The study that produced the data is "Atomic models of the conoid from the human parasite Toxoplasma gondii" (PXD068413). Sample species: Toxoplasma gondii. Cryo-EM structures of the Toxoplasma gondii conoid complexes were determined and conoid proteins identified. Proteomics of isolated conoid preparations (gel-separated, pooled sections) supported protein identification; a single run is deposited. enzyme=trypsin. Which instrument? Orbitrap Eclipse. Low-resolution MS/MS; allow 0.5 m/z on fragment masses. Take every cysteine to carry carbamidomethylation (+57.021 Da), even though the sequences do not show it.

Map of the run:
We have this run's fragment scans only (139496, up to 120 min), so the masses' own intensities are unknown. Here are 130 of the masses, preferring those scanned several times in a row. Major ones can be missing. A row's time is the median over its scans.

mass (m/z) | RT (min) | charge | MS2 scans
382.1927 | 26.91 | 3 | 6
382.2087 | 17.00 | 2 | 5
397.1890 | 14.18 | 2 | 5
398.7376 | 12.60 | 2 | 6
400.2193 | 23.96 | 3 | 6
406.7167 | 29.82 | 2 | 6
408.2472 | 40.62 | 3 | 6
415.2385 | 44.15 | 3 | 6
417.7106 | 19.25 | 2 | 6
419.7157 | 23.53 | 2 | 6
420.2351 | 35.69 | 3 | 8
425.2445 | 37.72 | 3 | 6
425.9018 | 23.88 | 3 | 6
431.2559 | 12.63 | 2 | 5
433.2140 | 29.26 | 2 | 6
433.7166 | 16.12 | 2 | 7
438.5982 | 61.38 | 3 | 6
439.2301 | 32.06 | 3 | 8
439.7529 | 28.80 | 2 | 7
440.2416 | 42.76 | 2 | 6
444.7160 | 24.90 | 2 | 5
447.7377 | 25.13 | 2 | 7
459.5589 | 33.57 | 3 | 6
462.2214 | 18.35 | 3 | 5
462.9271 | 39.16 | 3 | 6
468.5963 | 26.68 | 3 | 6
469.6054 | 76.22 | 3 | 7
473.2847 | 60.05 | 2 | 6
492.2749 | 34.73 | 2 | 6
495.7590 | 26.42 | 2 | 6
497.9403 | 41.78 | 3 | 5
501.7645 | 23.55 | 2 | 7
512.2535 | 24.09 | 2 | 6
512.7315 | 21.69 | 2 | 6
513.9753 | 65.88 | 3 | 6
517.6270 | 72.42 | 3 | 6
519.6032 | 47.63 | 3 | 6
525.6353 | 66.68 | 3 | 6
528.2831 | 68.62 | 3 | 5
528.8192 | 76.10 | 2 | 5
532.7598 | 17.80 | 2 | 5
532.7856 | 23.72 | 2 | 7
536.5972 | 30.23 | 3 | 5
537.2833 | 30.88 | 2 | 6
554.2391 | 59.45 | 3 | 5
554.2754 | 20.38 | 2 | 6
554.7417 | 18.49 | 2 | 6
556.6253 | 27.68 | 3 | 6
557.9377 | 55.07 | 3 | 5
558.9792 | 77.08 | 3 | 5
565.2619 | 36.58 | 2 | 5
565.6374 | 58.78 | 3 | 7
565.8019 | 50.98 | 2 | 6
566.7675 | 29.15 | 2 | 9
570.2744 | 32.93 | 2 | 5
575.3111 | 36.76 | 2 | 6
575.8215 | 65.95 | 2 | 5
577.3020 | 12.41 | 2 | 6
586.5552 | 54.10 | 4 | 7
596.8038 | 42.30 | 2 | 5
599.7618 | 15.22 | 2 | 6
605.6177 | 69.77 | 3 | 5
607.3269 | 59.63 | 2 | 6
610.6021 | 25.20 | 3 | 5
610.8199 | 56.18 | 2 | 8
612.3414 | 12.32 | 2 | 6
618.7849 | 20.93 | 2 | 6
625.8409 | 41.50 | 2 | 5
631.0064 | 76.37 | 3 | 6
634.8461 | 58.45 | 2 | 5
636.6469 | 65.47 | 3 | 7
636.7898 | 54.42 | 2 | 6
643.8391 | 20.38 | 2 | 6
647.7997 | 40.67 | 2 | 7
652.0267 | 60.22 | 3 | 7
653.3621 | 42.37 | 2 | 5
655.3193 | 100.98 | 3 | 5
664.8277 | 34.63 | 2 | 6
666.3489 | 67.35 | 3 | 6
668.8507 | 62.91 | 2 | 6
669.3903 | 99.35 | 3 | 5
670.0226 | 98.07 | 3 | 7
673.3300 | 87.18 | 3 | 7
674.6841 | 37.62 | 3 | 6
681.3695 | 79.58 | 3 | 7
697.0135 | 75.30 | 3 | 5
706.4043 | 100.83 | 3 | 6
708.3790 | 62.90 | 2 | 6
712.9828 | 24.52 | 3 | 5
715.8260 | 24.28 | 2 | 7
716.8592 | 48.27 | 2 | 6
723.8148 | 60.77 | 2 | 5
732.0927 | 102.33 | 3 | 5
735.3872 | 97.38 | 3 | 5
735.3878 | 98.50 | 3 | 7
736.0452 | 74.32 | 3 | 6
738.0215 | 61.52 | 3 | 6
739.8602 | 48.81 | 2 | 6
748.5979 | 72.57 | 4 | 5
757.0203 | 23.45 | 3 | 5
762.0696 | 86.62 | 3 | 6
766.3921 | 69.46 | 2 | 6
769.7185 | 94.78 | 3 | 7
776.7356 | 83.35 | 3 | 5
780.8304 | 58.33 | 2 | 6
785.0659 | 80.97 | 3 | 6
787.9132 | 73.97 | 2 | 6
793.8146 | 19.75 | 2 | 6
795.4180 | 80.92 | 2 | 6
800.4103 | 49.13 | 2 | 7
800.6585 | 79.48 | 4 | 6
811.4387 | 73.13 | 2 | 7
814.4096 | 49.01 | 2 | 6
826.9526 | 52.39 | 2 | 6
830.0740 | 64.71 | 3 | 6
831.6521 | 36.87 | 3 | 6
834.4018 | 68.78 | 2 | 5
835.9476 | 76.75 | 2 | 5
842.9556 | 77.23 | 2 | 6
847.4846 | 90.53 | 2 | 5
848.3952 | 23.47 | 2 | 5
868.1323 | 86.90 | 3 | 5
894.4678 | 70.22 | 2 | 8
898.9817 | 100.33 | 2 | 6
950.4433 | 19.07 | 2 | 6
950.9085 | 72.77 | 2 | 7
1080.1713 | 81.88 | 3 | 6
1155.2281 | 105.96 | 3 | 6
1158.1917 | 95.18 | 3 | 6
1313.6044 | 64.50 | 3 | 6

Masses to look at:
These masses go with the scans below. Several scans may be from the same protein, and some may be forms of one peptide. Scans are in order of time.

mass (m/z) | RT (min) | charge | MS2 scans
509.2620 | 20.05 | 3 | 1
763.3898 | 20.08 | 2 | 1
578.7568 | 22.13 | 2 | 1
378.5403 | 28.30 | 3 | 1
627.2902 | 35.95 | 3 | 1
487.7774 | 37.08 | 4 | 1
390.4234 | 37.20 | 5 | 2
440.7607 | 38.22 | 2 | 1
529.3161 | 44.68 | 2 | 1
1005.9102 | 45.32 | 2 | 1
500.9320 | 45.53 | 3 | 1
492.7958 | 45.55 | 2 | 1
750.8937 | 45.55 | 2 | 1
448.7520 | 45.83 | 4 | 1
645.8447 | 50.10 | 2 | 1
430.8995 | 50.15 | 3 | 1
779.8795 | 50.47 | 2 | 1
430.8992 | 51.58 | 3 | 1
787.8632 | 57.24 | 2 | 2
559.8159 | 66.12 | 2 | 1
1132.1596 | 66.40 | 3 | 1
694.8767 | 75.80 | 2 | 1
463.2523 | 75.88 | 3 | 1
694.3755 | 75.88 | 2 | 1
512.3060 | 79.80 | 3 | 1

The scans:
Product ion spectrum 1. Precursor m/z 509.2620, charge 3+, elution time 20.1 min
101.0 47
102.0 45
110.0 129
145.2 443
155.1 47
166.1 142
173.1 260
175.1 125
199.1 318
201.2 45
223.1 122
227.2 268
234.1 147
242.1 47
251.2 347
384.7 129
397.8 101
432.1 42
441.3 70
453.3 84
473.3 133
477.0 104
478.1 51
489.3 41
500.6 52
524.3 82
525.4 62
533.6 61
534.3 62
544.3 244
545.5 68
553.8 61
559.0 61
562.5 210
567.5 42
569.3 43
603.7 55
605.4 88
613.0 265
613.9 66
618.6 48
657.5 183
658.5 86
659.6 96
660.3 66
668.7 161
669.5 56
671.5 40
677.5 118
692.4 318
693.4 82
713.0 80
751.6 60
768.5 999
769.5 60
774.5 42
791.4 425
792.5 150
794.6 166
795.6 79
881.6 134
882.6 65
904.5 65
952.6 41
Matched peaks: y1 at 175.1, y4 at 473.3, y5 at 544.3, y6 at 657.5, y7 at 794.6, y7++ at 397.8, y8 at 881.6, y8++ at 441.3, y9 at 952.6, y9++ at 477.0, y11++ at 562.5, y12++ at 613.0, y13++ at 677.5, y14++ at 713.0, b2 at 173.1, b2-H2O at 155.1, a2 at 145.2, imm. H at 110.0, y5 isotope at 545.5, y6 isotope at 658.5, y7 isotope at 795.6, y8 isotope at 882.6
Proposed peptide: TAETGNASHLAGLQR
Conf.: very high, 99%
Competing matches: n/a

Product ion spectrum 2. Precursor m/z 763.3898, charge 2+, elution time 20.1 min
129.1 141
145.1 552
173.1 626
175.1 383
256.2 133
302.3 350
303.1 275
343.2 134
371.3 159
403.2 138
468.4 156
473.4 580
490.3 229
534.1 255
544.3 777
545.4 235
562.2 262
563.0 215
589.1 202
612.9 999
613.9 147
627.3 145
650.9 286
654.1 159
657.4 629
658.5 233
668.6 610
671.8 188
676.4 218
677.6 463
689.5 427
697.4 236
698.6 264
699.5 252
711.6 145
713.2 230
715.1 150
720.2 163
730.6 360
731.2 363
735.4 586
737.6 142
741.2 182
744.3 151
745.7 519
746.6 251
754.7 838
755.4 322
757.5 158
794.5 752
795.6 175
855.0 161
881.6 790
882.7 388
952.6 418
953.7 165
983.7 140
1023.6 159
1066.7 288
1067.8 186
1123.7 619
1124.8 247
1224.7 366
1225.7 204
The same neutral mass as scan 1, at another charge and at about the same time. Recurring here: scan 1's y5, y6, y7, y8, y9, y12++, y13++ and y14++.
Matched peaks: y1 at 175.1, y4 at 473.4, y5 at 544.3, y6 at 657.4, y7 at 794.5, y8 at 881.6, y9 at 952.6, y10 at 1066.7, y10++ at 534.1, y11 at 1123.7, y12 at 1224.7, y12++ at 612.9, y13++ at 677.6, y14++ at 713.2, b2 at 173.1, b3 at 302.3, b4 at 403.2, b14++ at 676.4, b7-H2O at 627.3, a2 at 145.1, precursor-H2O++ at 754.7, y5 isotope at 545.4, y6 isotope at 658.5, y7 isotope at 795.6, y8 isotope at 882.7, y9 isotope at 953.7, y10 isotope at 1067.8, y11 isotope at 1124.8, y12 isotope at 1225.7
Proposed peptide: TAETGNASHLAGLQR
Conf.: very high, 99%
Competing matches: n/a

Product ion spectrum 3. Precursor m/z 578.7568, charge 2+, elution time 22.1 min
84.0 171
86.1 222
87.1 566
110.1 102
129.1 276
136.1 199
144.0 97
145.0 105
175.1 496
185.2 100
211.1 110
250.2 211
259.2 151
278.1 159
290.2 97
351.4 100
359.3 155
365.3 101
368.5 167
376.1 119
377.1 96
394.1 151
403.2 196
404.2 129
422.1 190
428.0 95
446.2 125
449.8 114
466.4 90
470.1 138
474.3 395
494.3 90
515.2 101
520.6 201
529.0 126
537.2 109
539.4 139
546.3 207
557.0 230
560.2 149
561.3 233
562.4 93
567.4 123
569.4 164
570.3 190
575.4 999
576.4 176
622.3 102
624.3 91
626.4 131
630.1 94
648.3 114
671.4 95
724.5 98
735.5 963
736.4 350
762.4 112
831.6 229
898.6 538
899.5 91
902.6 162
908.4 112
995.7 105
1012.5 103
Matched peaks: y1 at 175.1, y2 at 290.2, y3 at 403.2, y4 at 474.3, y5 at 575.4, y6 at 735.5, y6++ at 368.5, y7 at 898.6, y7++ at 449.8, y8 at 1012.5, b2 at 145.0, b3 at 259.2, b4 at 422.1, a4 at 394.1, imm. L/I at 86.1, imm. Y at 136.1, y5 isotope at 576.4, y6 isotope at 736.4, y7 isotope at 899.5
Proposed peptide: GSNYCTALDR
Conf.: very high, 99%
Competing matches: n/a

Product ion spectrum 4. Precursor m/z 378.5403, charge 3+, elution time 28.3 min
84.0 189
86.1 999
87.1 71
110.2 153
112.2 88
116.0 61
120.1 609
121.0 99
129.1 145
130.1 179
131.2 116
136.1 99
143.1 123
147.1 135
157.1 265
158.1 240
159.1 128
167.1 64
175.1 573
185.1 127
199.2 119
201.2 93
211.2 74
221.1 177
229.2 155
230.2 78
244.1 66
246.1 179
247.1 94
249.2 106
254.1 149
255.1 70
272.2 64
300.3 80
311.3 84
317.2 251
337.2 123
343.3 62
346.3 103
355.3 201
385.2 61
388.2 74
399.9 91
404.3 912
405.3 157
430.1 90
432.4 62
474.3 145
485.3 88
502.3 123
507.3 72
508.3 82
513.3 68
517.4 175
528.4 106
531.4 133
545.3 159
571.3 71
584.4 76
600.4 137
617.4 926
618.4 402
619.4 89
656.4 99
Matched peaks: y1 at 175.1, y2 at 246.1, y3 at 317.2, y4 at 404.3, y5 at 517.4, b2 at 254.1, b3 at 355.3, b4 at 502.3, b5 at 617.4, y1-H2O at 157.1, y2-NH3 at 229.2, b3-H2O at 337.2, b4-NH3 at 485.3, a4 at 474.3, y3-NH3 or b5-H2O++ at 300.3, imm. L/I at 86.1, imm. F at 120.1, y4 isotope at 405.3, b5 isotope at 618.4
Proposed peptide: RPTFDISAAR
Conf.: very high, 99%
Competing matches: n/a

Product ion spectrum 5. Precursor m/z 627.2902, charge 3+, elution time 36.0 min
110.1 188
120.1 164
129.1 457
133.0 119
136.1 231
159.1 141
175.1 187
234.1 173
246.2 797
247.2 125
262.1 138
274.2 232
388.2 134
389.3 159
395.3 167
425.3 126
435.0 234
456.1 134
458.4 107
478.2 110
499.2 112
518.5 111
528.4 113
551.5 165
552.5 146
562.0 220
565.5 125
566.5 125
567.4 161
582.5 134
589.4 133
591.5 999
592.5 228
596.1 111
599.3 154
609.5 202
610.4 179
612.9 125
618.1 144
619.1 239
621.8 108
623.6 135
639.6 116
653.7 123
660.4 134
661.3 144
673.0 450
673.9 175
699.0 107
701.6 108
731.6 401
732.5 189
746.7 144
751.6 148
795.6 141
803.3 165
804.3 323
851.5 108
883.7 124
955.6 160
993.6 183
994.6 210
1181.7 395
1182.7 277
Matched peaks: y1 at 175.1, y4 at 518.5, y5 at 589.4, y6 at 660.4, y7 at 731.6, y8++ at 435.0, y9 at 955.6, y9++ at 478.2, y11 at 1181.7, y11++ at 591.5, y12++ at 673.0, y13++ at 746.7, y14++ at 803.3, b2 at 274.2, b3 at 388.2, a1 at 133.0, a2 at 246.2, imm. H at 110.1, imm. F at 120.1, imm. Y at 136.1, y7 isotope at 732.5, y11 isotope at 1182.7
Proposed peptide: CLNFYPESHAAATQNR via the M+1 peak
Conf.: very high, 99%
Competing matches: n/a

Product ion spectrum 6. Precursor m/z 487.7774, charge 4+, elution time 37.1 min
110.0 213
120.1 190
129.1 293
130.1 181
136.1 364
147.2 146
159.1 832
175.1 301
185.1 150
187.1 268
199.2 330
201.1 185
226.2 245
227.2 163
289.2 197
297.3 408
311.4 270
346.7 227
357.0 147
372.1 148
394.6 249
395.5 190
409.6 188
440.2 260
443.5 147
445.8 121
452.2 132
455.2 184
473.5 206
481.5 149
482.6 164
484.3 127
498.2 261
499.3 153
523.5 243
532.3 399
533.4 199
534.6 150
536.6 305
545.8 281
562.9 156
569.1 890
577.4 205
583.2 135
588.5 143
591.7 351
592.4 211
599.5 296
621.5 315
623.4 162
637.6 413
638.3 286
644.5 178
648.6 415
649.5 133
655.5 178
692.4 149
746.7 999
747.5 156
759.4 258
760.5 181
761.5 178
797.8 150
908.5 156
Matched peaks: y1 at 175.1, y3 at 440.2, y4 at 577.4, y5 at 648.6, y8++ at 473.5, y10++ at 599.5, y14++ at 797.8, y14+++ at 532.3, b4 at 452.2, b6 at 638.3, a2 at 199.2, imm. H at 110.0, y5 isotope at 649.5
Proposed peptide: IIQPDALHDALLAHHKR
Conf.: very high, 99%
Competing matches: n/a

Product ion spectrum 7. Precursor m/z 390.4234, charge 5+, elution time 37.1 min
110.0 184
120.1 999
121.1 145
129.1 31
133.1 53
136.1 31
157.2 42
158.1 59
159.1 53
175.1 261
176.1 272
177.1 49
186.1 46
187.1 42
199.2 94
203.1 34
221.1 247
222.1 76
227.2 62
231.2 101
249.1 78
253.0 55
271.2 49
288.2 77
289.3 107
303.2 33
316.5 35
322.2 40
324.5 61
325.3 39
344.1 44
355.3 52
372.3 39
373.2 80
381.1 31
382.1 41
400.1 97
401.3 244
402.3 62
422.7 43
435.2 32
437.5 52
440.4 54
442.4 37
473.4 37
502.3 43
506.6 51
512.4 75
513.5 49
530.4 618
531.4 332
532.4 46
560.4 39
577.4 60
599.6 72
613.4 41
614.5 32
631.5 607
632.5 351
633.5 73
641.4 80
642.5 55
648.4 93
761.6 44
The same neutral mass as scan 6, at another charge and at about the same time. Shared peaks include scan 6's y1, y3, y4 and y5.
Matched peaks: y1 at 175.1, y2 at 303.2, y3 at 440.4, y3++ at 221.1, y4 at 577.4, y4++ at 289.3, y5 at 648.4, y6 at 761.6, y9++ at 530.4, y10+++ at 400.1, b2 at 227.2, b3 at 355.3, a2 at 199.2, imm. H at 110.0
Proposed peptide: IIQPDALHDALLAHHKR
Conf.: very high, 99%
Competing matches: n/a

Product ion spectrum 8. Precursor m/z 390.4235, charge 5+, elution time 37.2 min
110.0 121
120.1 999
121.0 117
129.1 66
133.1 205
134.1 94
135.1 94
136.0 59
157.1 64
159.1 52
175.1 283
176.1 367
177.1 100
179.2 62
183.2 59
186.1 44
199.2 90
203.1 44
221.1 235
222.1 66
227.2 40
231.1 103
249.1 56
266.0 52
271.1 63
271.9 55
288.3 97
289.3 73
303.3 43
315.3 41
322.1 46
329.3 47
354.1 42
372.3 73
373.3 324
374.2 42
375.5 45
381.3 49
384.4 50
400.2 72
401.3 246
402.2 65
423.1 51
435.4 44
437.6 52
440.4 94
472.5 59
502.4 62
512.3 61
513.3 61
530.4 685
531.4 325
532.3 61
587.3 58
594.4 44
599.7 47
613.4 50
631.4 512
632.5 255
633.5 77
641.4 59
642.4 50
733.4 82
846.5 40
The same precursor as scan 7 and at about the same time. Shared peaks include that scan's b2, y1, y2, y3 and y3++.
Matched peaks: y1 at 175.1, y2 at 303.3, y3 at 440.4, y3++ at 221.1, b2 at 227.2, b9++ at 502.4, b11++ at 594.4, y1-H2O at 157.1, b7-H2O at 733.4, a2 at 199.2, imm. H at 110.0
Proposed peptide: IIQPDALHDALLAHHKR
Conf.: very high, 99%
Competing matches: n/a

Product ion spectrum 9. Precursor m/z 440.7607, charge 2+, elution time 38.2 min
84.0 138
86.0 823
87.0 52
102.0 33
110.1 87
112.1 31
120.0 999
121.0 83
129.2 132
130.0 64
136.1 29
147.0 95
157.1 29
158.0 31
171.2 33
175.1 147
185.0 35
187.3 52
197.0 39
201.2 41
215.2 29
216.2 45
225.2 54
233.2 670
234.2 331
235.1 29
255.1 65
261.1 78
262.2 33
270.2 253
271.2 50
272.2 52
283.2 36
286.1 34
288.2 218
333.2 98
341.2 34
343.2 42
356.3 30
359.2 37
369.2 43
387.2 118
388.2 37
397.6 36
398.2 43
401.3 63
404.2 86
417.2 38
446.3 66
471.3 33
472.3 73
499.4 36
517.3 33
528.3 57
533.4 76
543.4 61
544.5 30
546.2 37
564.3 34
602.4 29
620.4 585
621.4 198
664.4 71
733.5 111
Matched peaks: y1 at 147.0, y2 at 234.2, y3 at 333.2, y4 at 446.3, y5 at 533.4, y6 at 620.4, y7 at 733.5, b2 at 261.1, y1-H2O at 129.2, y2-H2O at 216.2, y6-H2O at 602.4, b4-H2O at 417.2, a2 at 233.2, imm. L/I at 86.0, y6 isotope at 621.4
Proposed peptide: FISSLVSK
Conf.: very high, 99%
Competing matches: n/a

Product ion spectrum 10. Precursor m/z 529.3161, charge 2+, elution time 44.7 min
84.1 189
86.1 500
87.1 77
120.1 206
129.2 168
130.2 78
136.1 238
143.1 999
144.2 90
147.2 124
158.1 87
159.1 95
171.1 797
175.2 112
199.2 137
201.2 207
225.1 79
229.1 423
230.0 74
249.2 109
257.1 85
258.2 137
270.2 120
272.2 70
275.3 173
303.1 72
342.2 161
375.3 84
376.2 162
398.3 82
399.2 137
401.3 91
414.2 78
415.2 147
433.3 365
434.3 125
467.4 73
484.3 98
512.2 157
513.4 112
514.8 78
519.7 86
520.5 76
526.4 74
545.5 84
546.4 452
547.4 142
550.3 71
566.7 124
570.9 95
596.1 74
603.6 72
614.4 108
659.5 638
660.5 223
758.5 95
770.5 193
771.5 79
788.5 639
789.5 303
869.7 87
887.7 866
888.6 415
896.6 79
Matched peaks: y1 at 147.2, y2 at 275.3, y3 at 376.2, y4 at 433.3, y5 at 546.4, y6 at 659.5, y7 at 788.5, y8 at 887.7, b2 at 171.1, b3 at 270.2, b4 at 399.2, b5 at 512.2, y1-H2O at 129.2, y2-H2O at 257.1, y2-NH3 at 258.2, y4-H2O at 415.2, y7-H2O at 770.5, a2 at 143.1, imm. L/I at 86.1, y4 isotope at 434.3, y5 isotope at 547.4, y6 isotope at 660.5, y7 isotope at 789.5, y8 isotope at 888.6
Proposed peptide: AVVELLGTQK
Conf.: very high, 99%
Competing matches: n/a

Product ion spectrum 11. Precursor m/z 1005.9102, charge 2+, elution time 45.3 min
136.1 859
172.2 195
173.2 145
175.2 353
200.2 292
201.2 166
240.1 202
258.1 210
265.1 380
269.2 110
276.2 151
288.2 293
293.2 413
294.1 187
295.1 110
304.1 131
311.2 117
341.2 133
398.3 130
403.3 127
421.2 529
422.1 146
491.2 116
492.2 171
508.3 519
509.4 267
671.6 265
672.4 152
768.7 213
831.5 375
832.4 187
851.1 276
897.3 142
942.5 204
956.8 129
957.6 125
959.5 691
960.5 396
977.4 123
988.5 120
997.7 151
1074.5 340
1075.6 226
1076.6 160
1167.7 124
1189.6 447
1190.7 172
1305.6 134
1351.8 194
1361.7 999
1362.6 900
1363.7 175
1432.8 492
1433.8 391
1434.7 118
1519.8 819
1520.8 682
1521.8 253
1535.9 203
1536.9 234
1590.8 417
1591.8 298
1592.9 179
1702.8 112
Matched peaks: y1 at 175.2, y2 at 288.2, y4 at 508.3, y5 at 671.6, y6 at 831.5, y7 at 959.5, y8 at 1074.5, y9 at 1189.6, y11 at 1361.7, y12 at 1432.8, y13 at 1519.8, y14 at 1590.8, b2 at 293.2, b3 at 421.2, b4 at 492.2, y4-NH3 at 491.2, y7-NH3 at 942.5, y15-H2O++ at 851.1, b3-H2O at 403.3, a2 at 265.1, b3 isotope at 422.1, y5 isotope at 672.4, y6 isotope at 832.4, y7 isotope at 960.5, y8 isotope at 1075.6, y9 isotope at 1190.7, y11 isotope at 1362.6, y12 isotope at 1433.8, y13 isotope at 1520.8, y14 isotope at 1591.8
Proposed peptide: YEQASAGDDDQCYGYLR
Conf.: very high, 99%
Competing matches: n/a

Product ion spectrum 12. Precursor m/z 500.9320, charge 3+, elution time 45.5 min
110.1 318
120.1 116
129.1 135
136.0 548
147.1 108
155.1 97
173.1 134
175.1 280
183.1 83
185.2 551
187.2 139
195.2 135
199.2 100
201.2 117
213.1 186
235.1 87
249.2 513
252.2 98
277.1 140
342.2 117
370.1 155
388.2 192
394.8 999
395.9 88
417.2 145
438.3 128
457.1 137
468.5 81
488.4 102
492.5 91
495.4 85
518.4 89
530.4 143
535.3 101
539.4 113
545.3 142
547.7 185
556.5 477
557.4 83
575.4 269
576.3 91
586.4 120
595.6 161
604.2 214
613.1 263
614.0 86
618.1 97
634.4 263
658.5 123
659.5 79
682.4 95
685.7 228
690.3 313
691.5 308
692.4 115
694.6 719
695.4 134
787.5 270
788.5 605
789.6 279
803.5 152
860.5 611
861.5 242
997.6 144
Matched peaks: y1 at 175.1, y3 at 417.2, y4 at 488.4, y5 at 575.4, y6 at 690.3, y7 at 803.5, y8 at 860.5, y9 at 997.6, y10++ at 556.5, y11++ at 613.1, y12++ at 694.6, b2 at 277.1, a2 at 249.2, imm. H at 110.1, imm. Y at 136.0, y5 isotope at 576.3, y8 isotope at 861.5
Proposed peptide: IYINHGIDSALER
Conf.: very high, 99%
Competing matches: n/a

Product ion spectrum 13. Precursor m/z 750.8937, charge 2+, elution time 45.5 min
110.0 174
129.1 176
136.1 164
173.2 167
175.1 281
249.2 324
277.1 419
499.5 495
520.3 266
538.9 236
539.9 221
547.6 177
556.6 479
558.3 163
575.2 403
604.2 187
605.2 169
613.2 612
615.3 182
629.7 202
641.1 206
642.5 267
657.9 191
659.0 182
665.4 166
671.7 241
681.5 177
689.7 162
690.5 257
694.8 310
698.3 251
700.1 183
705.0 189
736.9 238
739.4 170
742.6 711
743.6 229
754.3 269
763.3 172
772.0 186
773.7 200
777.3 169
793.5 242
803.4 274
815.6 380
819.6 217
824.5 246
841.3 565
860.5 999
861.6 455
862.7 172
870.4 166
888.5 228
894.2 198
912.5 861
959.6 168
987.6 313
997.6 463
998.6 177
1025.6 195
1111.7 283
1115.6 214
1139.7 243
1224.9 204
Same neutral mass as scan 12, at another charge and at about the same time. The peaks in common include scan 12's y1, y5, y6, y7, y8, y9, y10++ and y12++.
Matched peaks: y1 at 175.1, y5 at 575.2, y6 at 690.5, y7 at 803.4, y8 at 860.5, y9 at 997.6, y9++ at 499.5, y10 at 1111.7, y10++ at 556.6, y12++ at 694.8, b2 at 277.1, b5 at 641.1, b6 at 698.3, y5-NH3 at 558.3, b6-NH3 at 681.5, b7-H2O at 793.5, a2 at 249.2, y11++ or a5 at 613.2, imm. H at 110.0, imm. Y at 136.1, y8 isotope at 861.6, y9 isotope at 998.6
Proposed peptide: IYINHGIDSALER
Conf.: very high, 99%
Competing matches: n/a

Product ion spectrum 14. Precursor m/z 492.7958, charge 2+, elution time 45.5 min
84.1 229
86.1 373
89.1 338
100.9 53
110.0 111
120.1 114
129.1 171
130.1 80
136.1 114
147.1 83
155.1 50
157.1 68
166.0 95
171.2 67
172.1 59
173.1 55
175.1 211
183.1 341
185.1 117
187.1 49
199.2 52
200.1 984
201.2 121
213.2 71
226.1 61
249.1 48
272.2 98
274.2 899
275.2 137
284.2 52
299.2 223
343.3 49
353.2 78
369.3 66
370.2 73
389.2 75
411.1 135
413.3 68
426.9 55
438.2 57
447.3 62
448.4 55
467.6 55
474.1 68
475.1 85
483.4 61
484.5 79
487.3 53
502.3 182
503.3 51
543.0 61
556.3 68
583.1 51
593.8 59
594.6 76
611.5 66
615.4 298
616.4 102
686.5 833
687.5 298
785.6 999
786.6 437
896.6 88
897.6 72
Matched peaks: y1 at 175.1, y2 at 274.2, y3 at 389.2, y4 at 502.3, y5 at 615.4, y6 at 686.5, y7 at 785.6, b2 at 200.1, b3 at 299.2, b4 at 370.2, b5 at 483.4, y1-H2O at 157.1, y8-NH3 at 896.6, b2-NH3 at 183.1, b4-NH3 at 353.2, imm. L/I at 86.1, y4 isotope at 503.3, y5 isotope at 616.4, y6 isotope at 687.5, y7 isotope at 786.6
Proposed peptide: AQVAIIDVR
Conf.: very high, 99%
Competing matches: n/a

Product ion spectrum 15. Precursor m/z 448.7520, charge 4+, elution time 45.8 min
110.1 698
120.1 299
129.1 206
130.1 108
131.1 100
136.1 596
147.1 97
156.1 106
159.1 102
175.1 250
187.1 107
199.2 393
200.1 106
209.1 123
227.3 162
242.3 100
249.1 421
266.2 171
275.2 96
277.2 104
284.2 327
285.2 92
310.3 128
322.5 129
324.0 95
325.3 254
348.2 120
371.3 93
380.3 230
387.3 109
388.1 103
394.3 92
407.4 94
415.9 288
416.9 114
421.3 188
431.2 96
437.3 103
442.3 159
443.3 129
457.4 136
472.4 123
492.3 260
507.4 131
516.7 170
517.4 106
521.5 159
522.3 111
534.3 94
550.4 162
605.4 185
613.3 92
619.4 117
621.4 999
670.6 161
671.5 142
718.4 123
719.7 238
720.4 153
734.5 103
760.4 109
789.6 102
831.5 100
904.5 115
Relative to scan 6, the neutral mass is about 156.10 Da lighter. Shifted by that mass, divided by the ion's charge: scan 6's y3 to 284.2 (y2 here), y4 to 421.3 (y3 here), y5 to 492.3 (y4 here), y10++ to 521.5 (y9++ here), y14++ to 719.7 (y13++ here).
Matched peaks: y1 at 147.1, y2 at 284.2, y3 at 421.3, y4 at 492.3, y5 at 605.4, y6 at 718.4, y7 at 789.6, y8 at 904.5, y9++ at 521.5, y13++ at 719.7, b2 at 227.3, b5-NH3 at 550.4, b6-NH3 at 621.4, b7-NH3 at 734.5, a2 at 199.2, imm. H at 110.1
Proposed peptide: IIQPDALHDALLAHHK
Conf.: very high, 99%
Competing matches: n/a

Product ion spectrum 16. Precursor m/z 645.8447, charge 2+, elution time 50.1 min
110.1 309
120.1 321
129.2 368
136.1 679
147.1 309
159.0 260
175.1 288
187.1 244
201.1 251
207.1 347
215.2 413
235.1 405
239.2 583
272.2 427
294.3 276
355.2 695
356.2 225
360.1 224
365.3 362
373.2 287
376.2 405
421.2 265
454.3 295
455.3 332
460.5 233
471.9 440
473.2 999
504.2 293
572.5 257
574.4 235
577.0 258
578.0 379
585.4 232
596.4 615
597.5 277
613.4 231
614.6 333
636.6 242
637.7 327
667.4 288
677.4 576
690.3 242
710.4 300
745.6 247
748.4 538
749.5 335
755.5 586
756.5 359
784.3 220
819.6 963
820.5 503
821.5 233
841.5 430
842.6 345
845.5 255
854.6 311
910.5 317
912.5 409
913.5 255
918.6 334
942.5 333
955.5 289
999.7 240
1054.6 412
Matched peaks: y1 at 175.1, y6 at 677.4, y7 at 748.4, y8 at 819.6, y9 at 918.6, b2 at 159.0, b3 at 272.2, b4 at 373.2, b4-H2O at 355.2, b5-H2O at 454.3, b7-H2O at 596.4, b8-H2O at 667.4, b4-H2O isotope at 356.2, b7-H2O isotope at 597.5, y7 isotope at 749.5, y8 isotope at 820.5
Proposed peptide: SALTVAAAM[Oxidation]IGNR
Conf.: very high, 99%
Competing matches: n/a

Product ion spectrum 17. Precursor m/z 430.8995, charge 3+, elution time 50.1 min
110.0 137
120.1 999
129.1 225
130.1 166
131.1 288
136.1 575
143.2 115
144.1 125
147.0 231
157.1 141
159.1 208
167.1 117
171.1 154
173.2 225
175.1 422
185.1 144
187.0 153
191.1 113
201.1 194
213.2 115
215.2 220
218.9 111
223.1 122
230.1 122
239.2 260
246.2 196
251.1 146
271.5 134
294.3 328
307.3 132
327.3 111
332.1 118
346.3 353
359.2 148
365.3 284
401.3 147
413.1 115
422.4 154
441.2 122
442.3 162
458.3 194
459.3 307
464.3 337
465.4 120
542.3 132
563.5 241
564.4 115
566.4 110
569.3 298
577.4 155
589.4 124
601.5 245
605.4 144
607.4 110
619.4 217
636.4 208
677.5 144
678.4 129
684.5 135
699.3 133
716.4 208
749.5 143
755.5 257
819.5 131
Same neutral mass as scan 16, in a different charge state and at about the same time. The peaks in common include scan 16's b2, y1 and y8.
Matched peaks: y1 at 175.1, y3 at 346.3, y4 at 459.3, y8 at 819.5, b2 at 159.1, y1-H2O at 157.1, b10-H2O++ at 464.3, a2 at 131.1
Proposed peptide: SALTVAAAM[Oxidation]IGNR
Conf.: very high, 98%
Competing matches: n/a

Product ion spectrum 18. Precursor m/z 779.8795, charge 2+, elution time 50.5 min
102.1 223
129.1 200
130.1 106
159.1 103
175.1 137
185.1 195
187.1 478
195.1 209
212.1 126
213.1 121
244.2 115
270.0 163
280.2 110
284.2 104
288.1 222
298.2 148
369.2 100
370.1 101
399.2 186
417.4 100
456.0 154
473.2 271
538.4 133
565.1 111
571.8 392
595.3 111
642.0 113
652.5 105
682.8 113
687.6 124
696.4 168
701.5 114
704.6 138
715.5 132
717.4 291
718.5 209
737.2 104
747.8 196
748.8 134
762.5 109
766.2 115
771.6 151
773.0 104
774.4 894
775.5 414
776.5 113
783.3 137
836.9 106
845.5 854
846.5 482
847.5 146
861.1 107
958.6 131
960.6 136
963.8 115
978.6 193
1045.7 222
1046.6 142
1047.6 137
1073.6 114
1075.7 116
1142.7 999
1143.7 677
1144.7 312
Matched peaks: y1 at 175.1, y4 at 473.2, y6 at 717.4, y7 at 774.4, y8 at 845.5, y9 at 958.6, y10 at 1045.7, y11 at 1142.7, y11++ at 571.8, y14++ at 715.5, b3 at 288.1, b4 at 417.4, y2-H2O at 244.2, b3-H2O at 270.0, b4-H2O at 399.2, b7-H2O at 696.4, a1 at 102.1, y7 isotope at 775.5, y8 isotope at 846.5, y10 isotope at 1046.6, y11 isotope at 1143.7
Proposed peptide: ETGEPSIAGPFPNSR
Conf.: very high, 99%
Competing matches: n/a

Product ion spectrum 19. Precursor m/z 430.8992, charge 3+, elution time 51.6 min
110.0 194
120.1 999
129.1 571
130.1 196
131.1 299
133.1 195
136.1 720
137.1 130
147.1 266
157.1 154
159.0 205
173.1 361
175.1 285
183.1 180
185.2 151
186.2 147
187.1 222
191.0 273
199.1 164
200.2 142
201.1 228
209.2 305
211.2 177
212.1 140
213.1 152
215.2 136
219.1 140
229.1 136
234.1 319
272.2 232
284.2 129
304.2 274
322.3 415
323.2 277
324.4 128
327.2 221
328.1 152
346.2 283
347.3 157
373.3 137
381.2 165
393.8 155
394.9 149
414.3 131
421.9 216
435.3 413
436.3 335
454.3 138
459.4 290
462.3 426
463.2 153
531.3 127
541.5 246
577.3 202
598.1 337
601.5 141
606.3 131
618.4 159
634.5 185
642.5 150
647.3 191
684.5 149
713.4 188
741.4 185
Same precursor as scan 17. Recurring here: that scan's b2, y1, y3 and y4.
Matched peaks: y1 at 175.1, y3 at 346.2, y4 at 459.4, y5 at 606.3, b2 at 159.0, b4 at 373.3, y1-H2O at 157.1, b5-H2O at 454.3, a2 at 131.1, b3 or b6++ at 272.2
Proposed peptide: SALTVAAAM[Oxidation]IGNR
Conf.: very high, 99%
Competing matches: n/a

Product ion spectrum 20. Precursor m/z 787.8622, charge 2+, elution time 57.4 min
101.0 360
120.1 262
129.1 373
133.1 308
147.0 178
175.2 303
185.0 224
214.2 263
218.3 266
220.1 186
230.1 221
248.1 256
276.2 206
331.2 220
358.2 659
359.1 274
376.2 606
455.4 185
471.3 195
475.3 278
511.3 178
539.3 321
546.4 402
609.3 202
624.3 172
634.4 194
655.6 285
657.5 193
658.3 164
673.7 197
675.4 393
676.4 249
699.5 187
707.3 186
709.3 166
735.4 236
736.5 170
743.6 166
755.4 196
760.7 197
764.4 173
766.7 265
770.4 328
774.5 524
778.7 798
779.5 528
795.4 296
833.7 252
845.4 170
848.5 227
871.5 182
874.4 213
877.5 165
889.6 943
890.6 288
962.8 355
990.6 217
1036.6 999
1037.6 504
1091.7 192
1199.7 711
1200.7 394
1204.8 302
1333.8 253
Matched peaks: y1 at 147.0, y2 at 218.3, y3 at 331.2, y5 at 475.3, y6 at 546.4, y7 at 675.4, y8 at 774.5, y9 at 889.6, y10 at 1036.6, y11 at 1199.7, b2 at 248.1, b3 at 376.2, b4 at 539.3, y1-H2O at 129.1, y9-H2O at 871.5, y12-H2O++ at 655.6, b2-H2O at 230.1, b3-H2O at 358.2, a1 at 133.1, a2 at 220.1, a4 at 511.3, precursor-H2O++ at 778.7, imm. F at 120.1, y9 isotope at 890.6, y10 isotope at 1037.6, y11 isotope at 1200.7
Proposed peptide: CSQYFDVEAGSIAK
Conf.: very high, 99%
Competing matches: n/a

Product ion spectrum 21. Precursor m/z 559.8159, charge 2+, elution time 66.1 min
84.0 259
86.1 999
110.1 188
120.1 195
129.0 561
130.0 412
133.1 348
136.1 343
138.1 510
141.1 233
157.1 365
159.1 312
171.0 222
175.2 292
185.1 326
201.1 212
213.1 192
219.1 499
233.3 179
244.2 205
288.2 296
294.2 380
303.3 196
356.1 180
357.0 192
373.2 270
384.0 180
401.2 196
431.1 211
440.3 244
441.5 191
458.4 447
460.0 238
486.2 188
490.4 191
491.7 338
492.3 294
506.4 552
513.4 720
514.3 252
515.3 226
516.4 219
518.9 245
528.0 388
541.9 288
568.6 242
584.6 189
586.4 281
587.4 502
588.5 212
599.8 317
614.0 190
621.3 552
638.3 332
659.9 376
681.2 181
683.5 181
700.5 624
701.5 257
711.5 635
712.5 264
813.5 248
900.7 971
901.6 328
Matched peaks: y1 at 175.2, y4 at 458.4, y5 at 587.4, y5++ at 294.2, y6 at 700.5, y7 at 813.5, y8 at 900.7, b2 at 219.1, y1-H2O at 157.1, y4-H2O at 440.3, b2-H2O at 201.1, b4-H2O at 401.2, b3-H2O or y2 at 288.2, imm. L/I at 86.1, y5 isotope at 588.5, y6 isotope at 701.5, y8 isotope at 901.6
Proposed peptide: AM[Oxidation]SLIEAVIR
Conf.: very high, 99%
Competing matches: n/a

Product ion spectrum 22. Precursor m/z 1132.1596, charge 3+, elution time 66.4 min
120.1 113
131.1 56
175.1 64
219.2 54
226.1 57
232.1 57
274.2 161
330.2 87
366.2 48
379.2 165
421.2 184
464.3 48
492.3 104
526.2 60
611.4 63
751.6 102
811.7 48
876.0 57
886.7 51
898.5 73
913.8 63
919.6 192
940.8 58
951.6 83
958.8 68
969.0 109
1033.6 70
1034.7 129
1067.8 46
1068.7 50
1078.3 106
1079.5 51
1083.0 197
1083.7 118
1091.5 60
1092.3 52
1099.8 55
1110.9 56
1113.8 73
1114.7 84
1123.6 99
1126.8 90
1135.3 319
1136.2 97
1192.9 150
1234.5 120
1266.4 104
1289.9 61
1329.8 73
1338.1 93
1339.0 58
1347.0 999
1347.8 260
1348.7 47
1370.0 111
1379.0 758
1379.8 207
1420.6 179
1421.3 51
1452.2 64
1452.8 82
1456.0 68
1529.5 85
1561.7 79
Matched peaks: y1 at 175.1, y2 at 232.1, y9 at 951.6, y14++ at 811.7, y15++ at 876.0, y16++ at 940.8, y18++ at 1034.7, y19++ at 1078.3, y20++ at 1135.3, y21++ at 1192.9, y22++ at 1266.4, y24++ at 1379.0, y24+++ at 919.6, y25++ at 1452.2, b2 at 274.2, b3 at 421.2, b4 at 492.3, a4 at 464.3, a5 at 611.4, imm. F at 120.1
Proposed peptide: LCFAFPQM[Oxidation]DNSSTEEEEQRQPSGYVSEGR
Conf.: very high, 99%
Competing matches: n/a

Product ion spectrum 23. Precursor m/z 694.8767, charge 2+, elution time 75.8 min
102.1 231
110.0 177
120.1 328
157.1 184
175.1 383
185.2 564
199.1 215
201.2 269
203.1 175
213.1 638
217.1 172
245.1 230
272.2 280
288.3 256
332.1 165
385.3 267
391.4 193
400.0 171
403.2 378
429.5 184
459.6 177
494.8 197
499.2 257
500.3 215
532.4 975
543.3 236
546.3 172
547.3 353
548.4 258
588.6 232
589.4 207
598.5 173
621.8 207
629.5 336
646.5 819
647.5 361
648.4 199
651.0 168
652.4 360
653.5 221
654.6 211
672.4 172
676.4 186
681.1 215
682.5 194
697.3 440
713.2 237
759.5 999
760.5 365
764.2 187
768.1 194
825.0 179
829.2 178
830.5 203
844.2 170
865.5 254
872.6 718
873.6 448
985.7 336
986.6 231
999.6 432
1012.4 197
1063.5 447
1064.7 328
Matched peaks: y5 at 547.3, y6 at 646.5, y7 at 759.5, y8 at 872.6, y9 at 985.7, y12++ at 651.0, b2 at 203.1, b3 at 332.1, b4 at 403.2, b6 at 629.5, b2-H2O at 185.2, b4-H2O at 385.3, a2 or y1 at 175.1, y6 isotope at 647.5, y7 isotope at 760.5, y8 isotope at 873.6, y9 isotope at 986.6
Proposed peptide: SDEALLLVETAAR via the M+1 peak
Conf.: very high, 99%
Competing matches: n/a

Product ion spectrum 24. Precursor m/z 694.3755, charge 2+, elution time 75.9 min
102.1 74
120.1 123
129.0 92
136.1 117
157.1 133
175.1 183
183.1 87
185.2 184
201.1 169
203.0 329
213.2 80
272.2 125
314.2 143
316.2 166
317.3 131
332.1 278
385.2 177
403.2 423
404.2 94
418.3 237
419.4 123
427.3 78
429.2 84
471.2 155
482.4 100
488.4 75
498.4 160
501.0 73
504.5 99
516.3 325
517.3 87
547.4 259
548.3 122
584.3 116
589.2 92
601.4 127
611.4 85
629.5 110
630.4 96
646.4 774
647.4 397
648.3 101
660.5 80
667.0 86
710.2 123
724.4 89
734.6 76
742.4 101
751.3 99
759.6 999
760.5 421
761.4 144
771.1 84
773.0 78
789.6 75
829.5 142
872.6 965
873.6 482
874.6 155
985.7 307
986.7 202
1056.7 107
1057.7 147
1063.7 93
Matched peaks: y3 at 317.3, y4 at 418.3, y5 at 547.4, y6 at 646.4, y7 at 759.6, y8 at 872.6, y9 at 985.7, y10 at 1056.7, b2 at 203.0, b3 at 332.1, b4 at 403.2, b5 at 516.3, b7 at 742.4, y1-H2O at 157.1, b2-H2O at 185.2, b3-H2O at 314.2, b4-H2O at 385.2, b5-H2O at 498.4, b6-H2O at 611.4, b7-H2O at 724.4, a5 at 488.4, y1 or a2 at 175.1, b4 isotope at 404.2, b5 isotope at 517.3, y5 isotope at 548.3, y6 isotope at 647.4, y7 isotope at 760.5, y8 isotope at 873.6, y9 isotope at 986.7
Proposed peptide: SDEALLLVETAAR
Conf.: very high, 99%
Competing matches: n/a

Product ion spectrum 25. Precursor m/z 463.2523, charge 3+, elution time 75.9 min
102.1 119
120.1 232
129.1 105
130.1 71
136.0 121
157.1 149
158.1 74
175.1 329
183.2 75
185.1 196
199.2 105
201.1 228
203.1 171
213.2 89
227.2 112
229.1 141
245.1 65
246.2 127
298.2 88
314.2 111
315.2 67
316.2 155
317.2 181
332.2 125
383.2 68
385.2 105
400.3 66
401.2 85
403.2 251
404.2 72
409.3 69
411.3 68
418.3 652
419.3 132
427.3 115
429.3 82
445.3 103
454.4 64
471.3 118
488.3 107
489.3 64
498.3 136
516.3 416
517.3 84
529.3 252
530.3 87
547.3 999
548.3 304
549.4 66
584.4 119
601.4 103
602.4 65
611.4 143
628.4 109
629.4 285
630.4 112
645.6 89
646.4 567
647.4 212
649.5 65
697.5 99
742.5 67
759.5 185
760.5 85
The same neutral mass as scan 24, in a different charge state and at about the same time. Recurring here: scan 24's b4, b5, b7, y3, y4, y5, y6 and y7.
Matched peaks: y1 at 175.1, y2 at 246.2, y3 at 317.2, y4 at 418.3, y5 at 547.3, y6 at 646.4, y7 at 759.5, b2 at 203.1, b3 at 332.2, b4 at 403.2, b5 at 516.3, b6 at 629.4, b7 at 742.5, y2-NH3 at 229.1, y4-H2O at 400.3, y4-NH3 at 401.2, b4-H2O at 385.2, b5-H2O at 498.3, a5 at 488.3, b4 isotope at 404.2, y4 isotope at 419.3, b5 isotope at 517.3, y5 isotope at 548.3, b6 isotope at 630.4, y6 isotope at 647.4, y7 isotope at 760.5
Proposed peptide: SDEALLLVETAAR
Conf.: very high, 99%
Competing matches: n/a

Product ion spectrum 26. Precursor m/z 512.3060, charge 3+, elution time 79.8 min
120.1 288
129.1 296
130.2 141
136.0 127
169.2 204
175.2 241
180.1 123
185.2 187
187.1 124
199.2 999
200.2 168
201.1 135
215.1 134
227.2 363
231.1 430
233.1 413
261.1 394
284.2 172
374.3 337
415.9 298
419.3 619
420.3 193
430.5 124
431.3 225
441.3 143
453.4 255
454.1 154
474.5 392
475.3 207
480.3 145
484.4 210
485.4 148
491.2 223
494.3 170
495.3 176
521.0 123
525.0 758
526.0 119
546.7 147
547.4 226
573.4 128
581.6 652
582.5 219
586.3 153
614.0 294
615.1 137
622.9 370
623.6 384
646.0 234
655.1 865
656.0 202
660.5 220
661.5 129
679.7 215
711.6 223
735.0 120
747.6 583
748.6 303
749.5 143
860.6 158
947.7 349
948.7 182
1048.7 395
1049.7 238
Matched peaks: y1 at 175.2, y3 at 419.3, y4 at 547.4, y5 at 660.5, y6 at 747.6, y7 at 860.6, y8 at 947.7, y8++ at 474.5, y9 at 1048.7, y9++ at 525.0, y10++ at 581.6, y11++ at 655.1, y12++ at 711.6, b2 at 227.2, y11-H2O++ at 646.0, a2 at 199.2, b3 or y6++ at 374.3, imm. F at 120.1, y3 isotope at 420.3, y6 isotope at 748.6, y8 isotope at 948.7, y9 isotope at 1049.7
Proposed peptide: LLM[Oxidation]LTSLSLKPFR
Conf.: very high, 99%
Competing matches: n/a

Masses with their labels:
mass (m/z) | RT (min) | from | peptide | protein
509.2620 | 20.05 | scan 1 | TAETGNASHLAGLQR | CLU central domain-containing protein (S8FEI7)
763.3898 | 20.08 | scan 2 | TAETGNASHLAGLQR | CLU central domain-containing protein (S8FEI7)
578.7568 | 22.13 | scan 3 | GSNYCTALDR | CLU central domain-containing protein (S8FEI7)
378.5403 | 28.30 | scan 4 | RPTFDISAAR | CLU central domain-containing protein (S8FEI7)
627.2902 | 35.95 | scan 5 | CLNFYPESHAAATQNR via the M+1 peak | CLU central domain-containing protein (S8FEI7)
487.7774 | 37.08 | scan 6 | IIQPDALHDALLAHHKR | CLU central domain-containing protein (S8FEI7)
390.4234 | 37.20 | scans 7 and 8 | IIQPDALHDALLAHHKR | CLU central domain-containing protein (S8FEI7)
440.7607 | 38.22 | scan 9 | FISSLVSK | CLU central domain-containing protein (S8FEI7)
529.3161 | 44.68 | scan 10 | AVVELLGTQK | CLU central domain-containing protein (S8FEI7)
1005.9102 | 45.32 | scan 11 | YEQASAGDDDQCYGYLR | CLU central domain-containing protein (S8FEI7)
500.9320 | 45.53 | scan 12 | IYINHGIDSALER | CLU central domain-containing protein (S8FEI7)
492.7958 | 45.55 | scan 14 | AQVAIIDVR | CLU central domain-containing protein (S8FEI7)
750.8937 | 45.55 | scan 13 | IYINHGIDSALER | CLU central domain-containing protein (S8FEI7)
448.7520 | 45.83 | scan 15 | IIQPDALHDALLAHHK | CLU central domain-containing protein (S8FEI7)
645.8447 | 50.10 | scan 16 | SALTVAAAM[Oxidation]IGNR | CLU central domain-containing protein (S8FEI7)
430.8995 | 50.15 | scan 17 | SALTVAAAM[Oxidation]IGNR | CLU central domain-containing protein (S8FEI7)
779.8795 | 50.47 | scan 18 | ETGEPSIAGPFPNSR | CLU central domain-containing protein (S8FEI7)
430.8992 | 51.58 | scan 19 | SALTVAAAM[Oxidation]IGNR | CLU central domain-containing protein (S8FEI7)
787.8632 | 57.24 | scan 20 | CSQYFDVEAGSIAK | CLU central domain-containing protein (S8FEI7)
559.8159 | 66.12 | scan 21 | AM[Oxidation]SLIEAVIR | CLU central domain-containing protein (S8FEI7)
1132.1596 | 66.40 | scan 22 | LCFAFPQM[Oxidation]DNSSTEEEEQRQPSGYVSEGR | CLU central domain-containing protein (S8FEI7)
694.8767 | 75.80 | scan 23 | SDEALLLVETAAR via the M+1 peak | CLU central domain-containing protein (S8FEI7)
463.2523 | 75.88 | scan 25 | SDEALLLVETAAR | CLU central domain-containing protein (S8FEI7)
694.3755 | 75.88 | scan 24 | SDEALLLVETAAR | CLU central domain-containing protein (S8FEI7)
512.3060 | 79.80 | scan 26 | LLM[Oxidation]LTSLSLKPFR | CLU central domain-containing protein (S8FEI7)

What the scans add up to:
- Scans 1, 2, 3, 4, 5, 6, 7, 8, 9, 10, 11, 12, 13, 14, 15, 16, 17, 18, 19, 20, 21, 22, 23, 24, 25 and 26: 18 peptides of CLU central domain-containing protein (TGME49_298010, S8FEI7). These scans cover residues 966-994, 1042-1056, 1099-1113, 1222-1231, 1353-1366, 1537-1552, 1620-1632, 1643-1655, 1753-1765, 1805-1814, 1857-1873, 1999-2011, 2038-2054, 2103-2129 and 2204-2213 of its 2322 residues.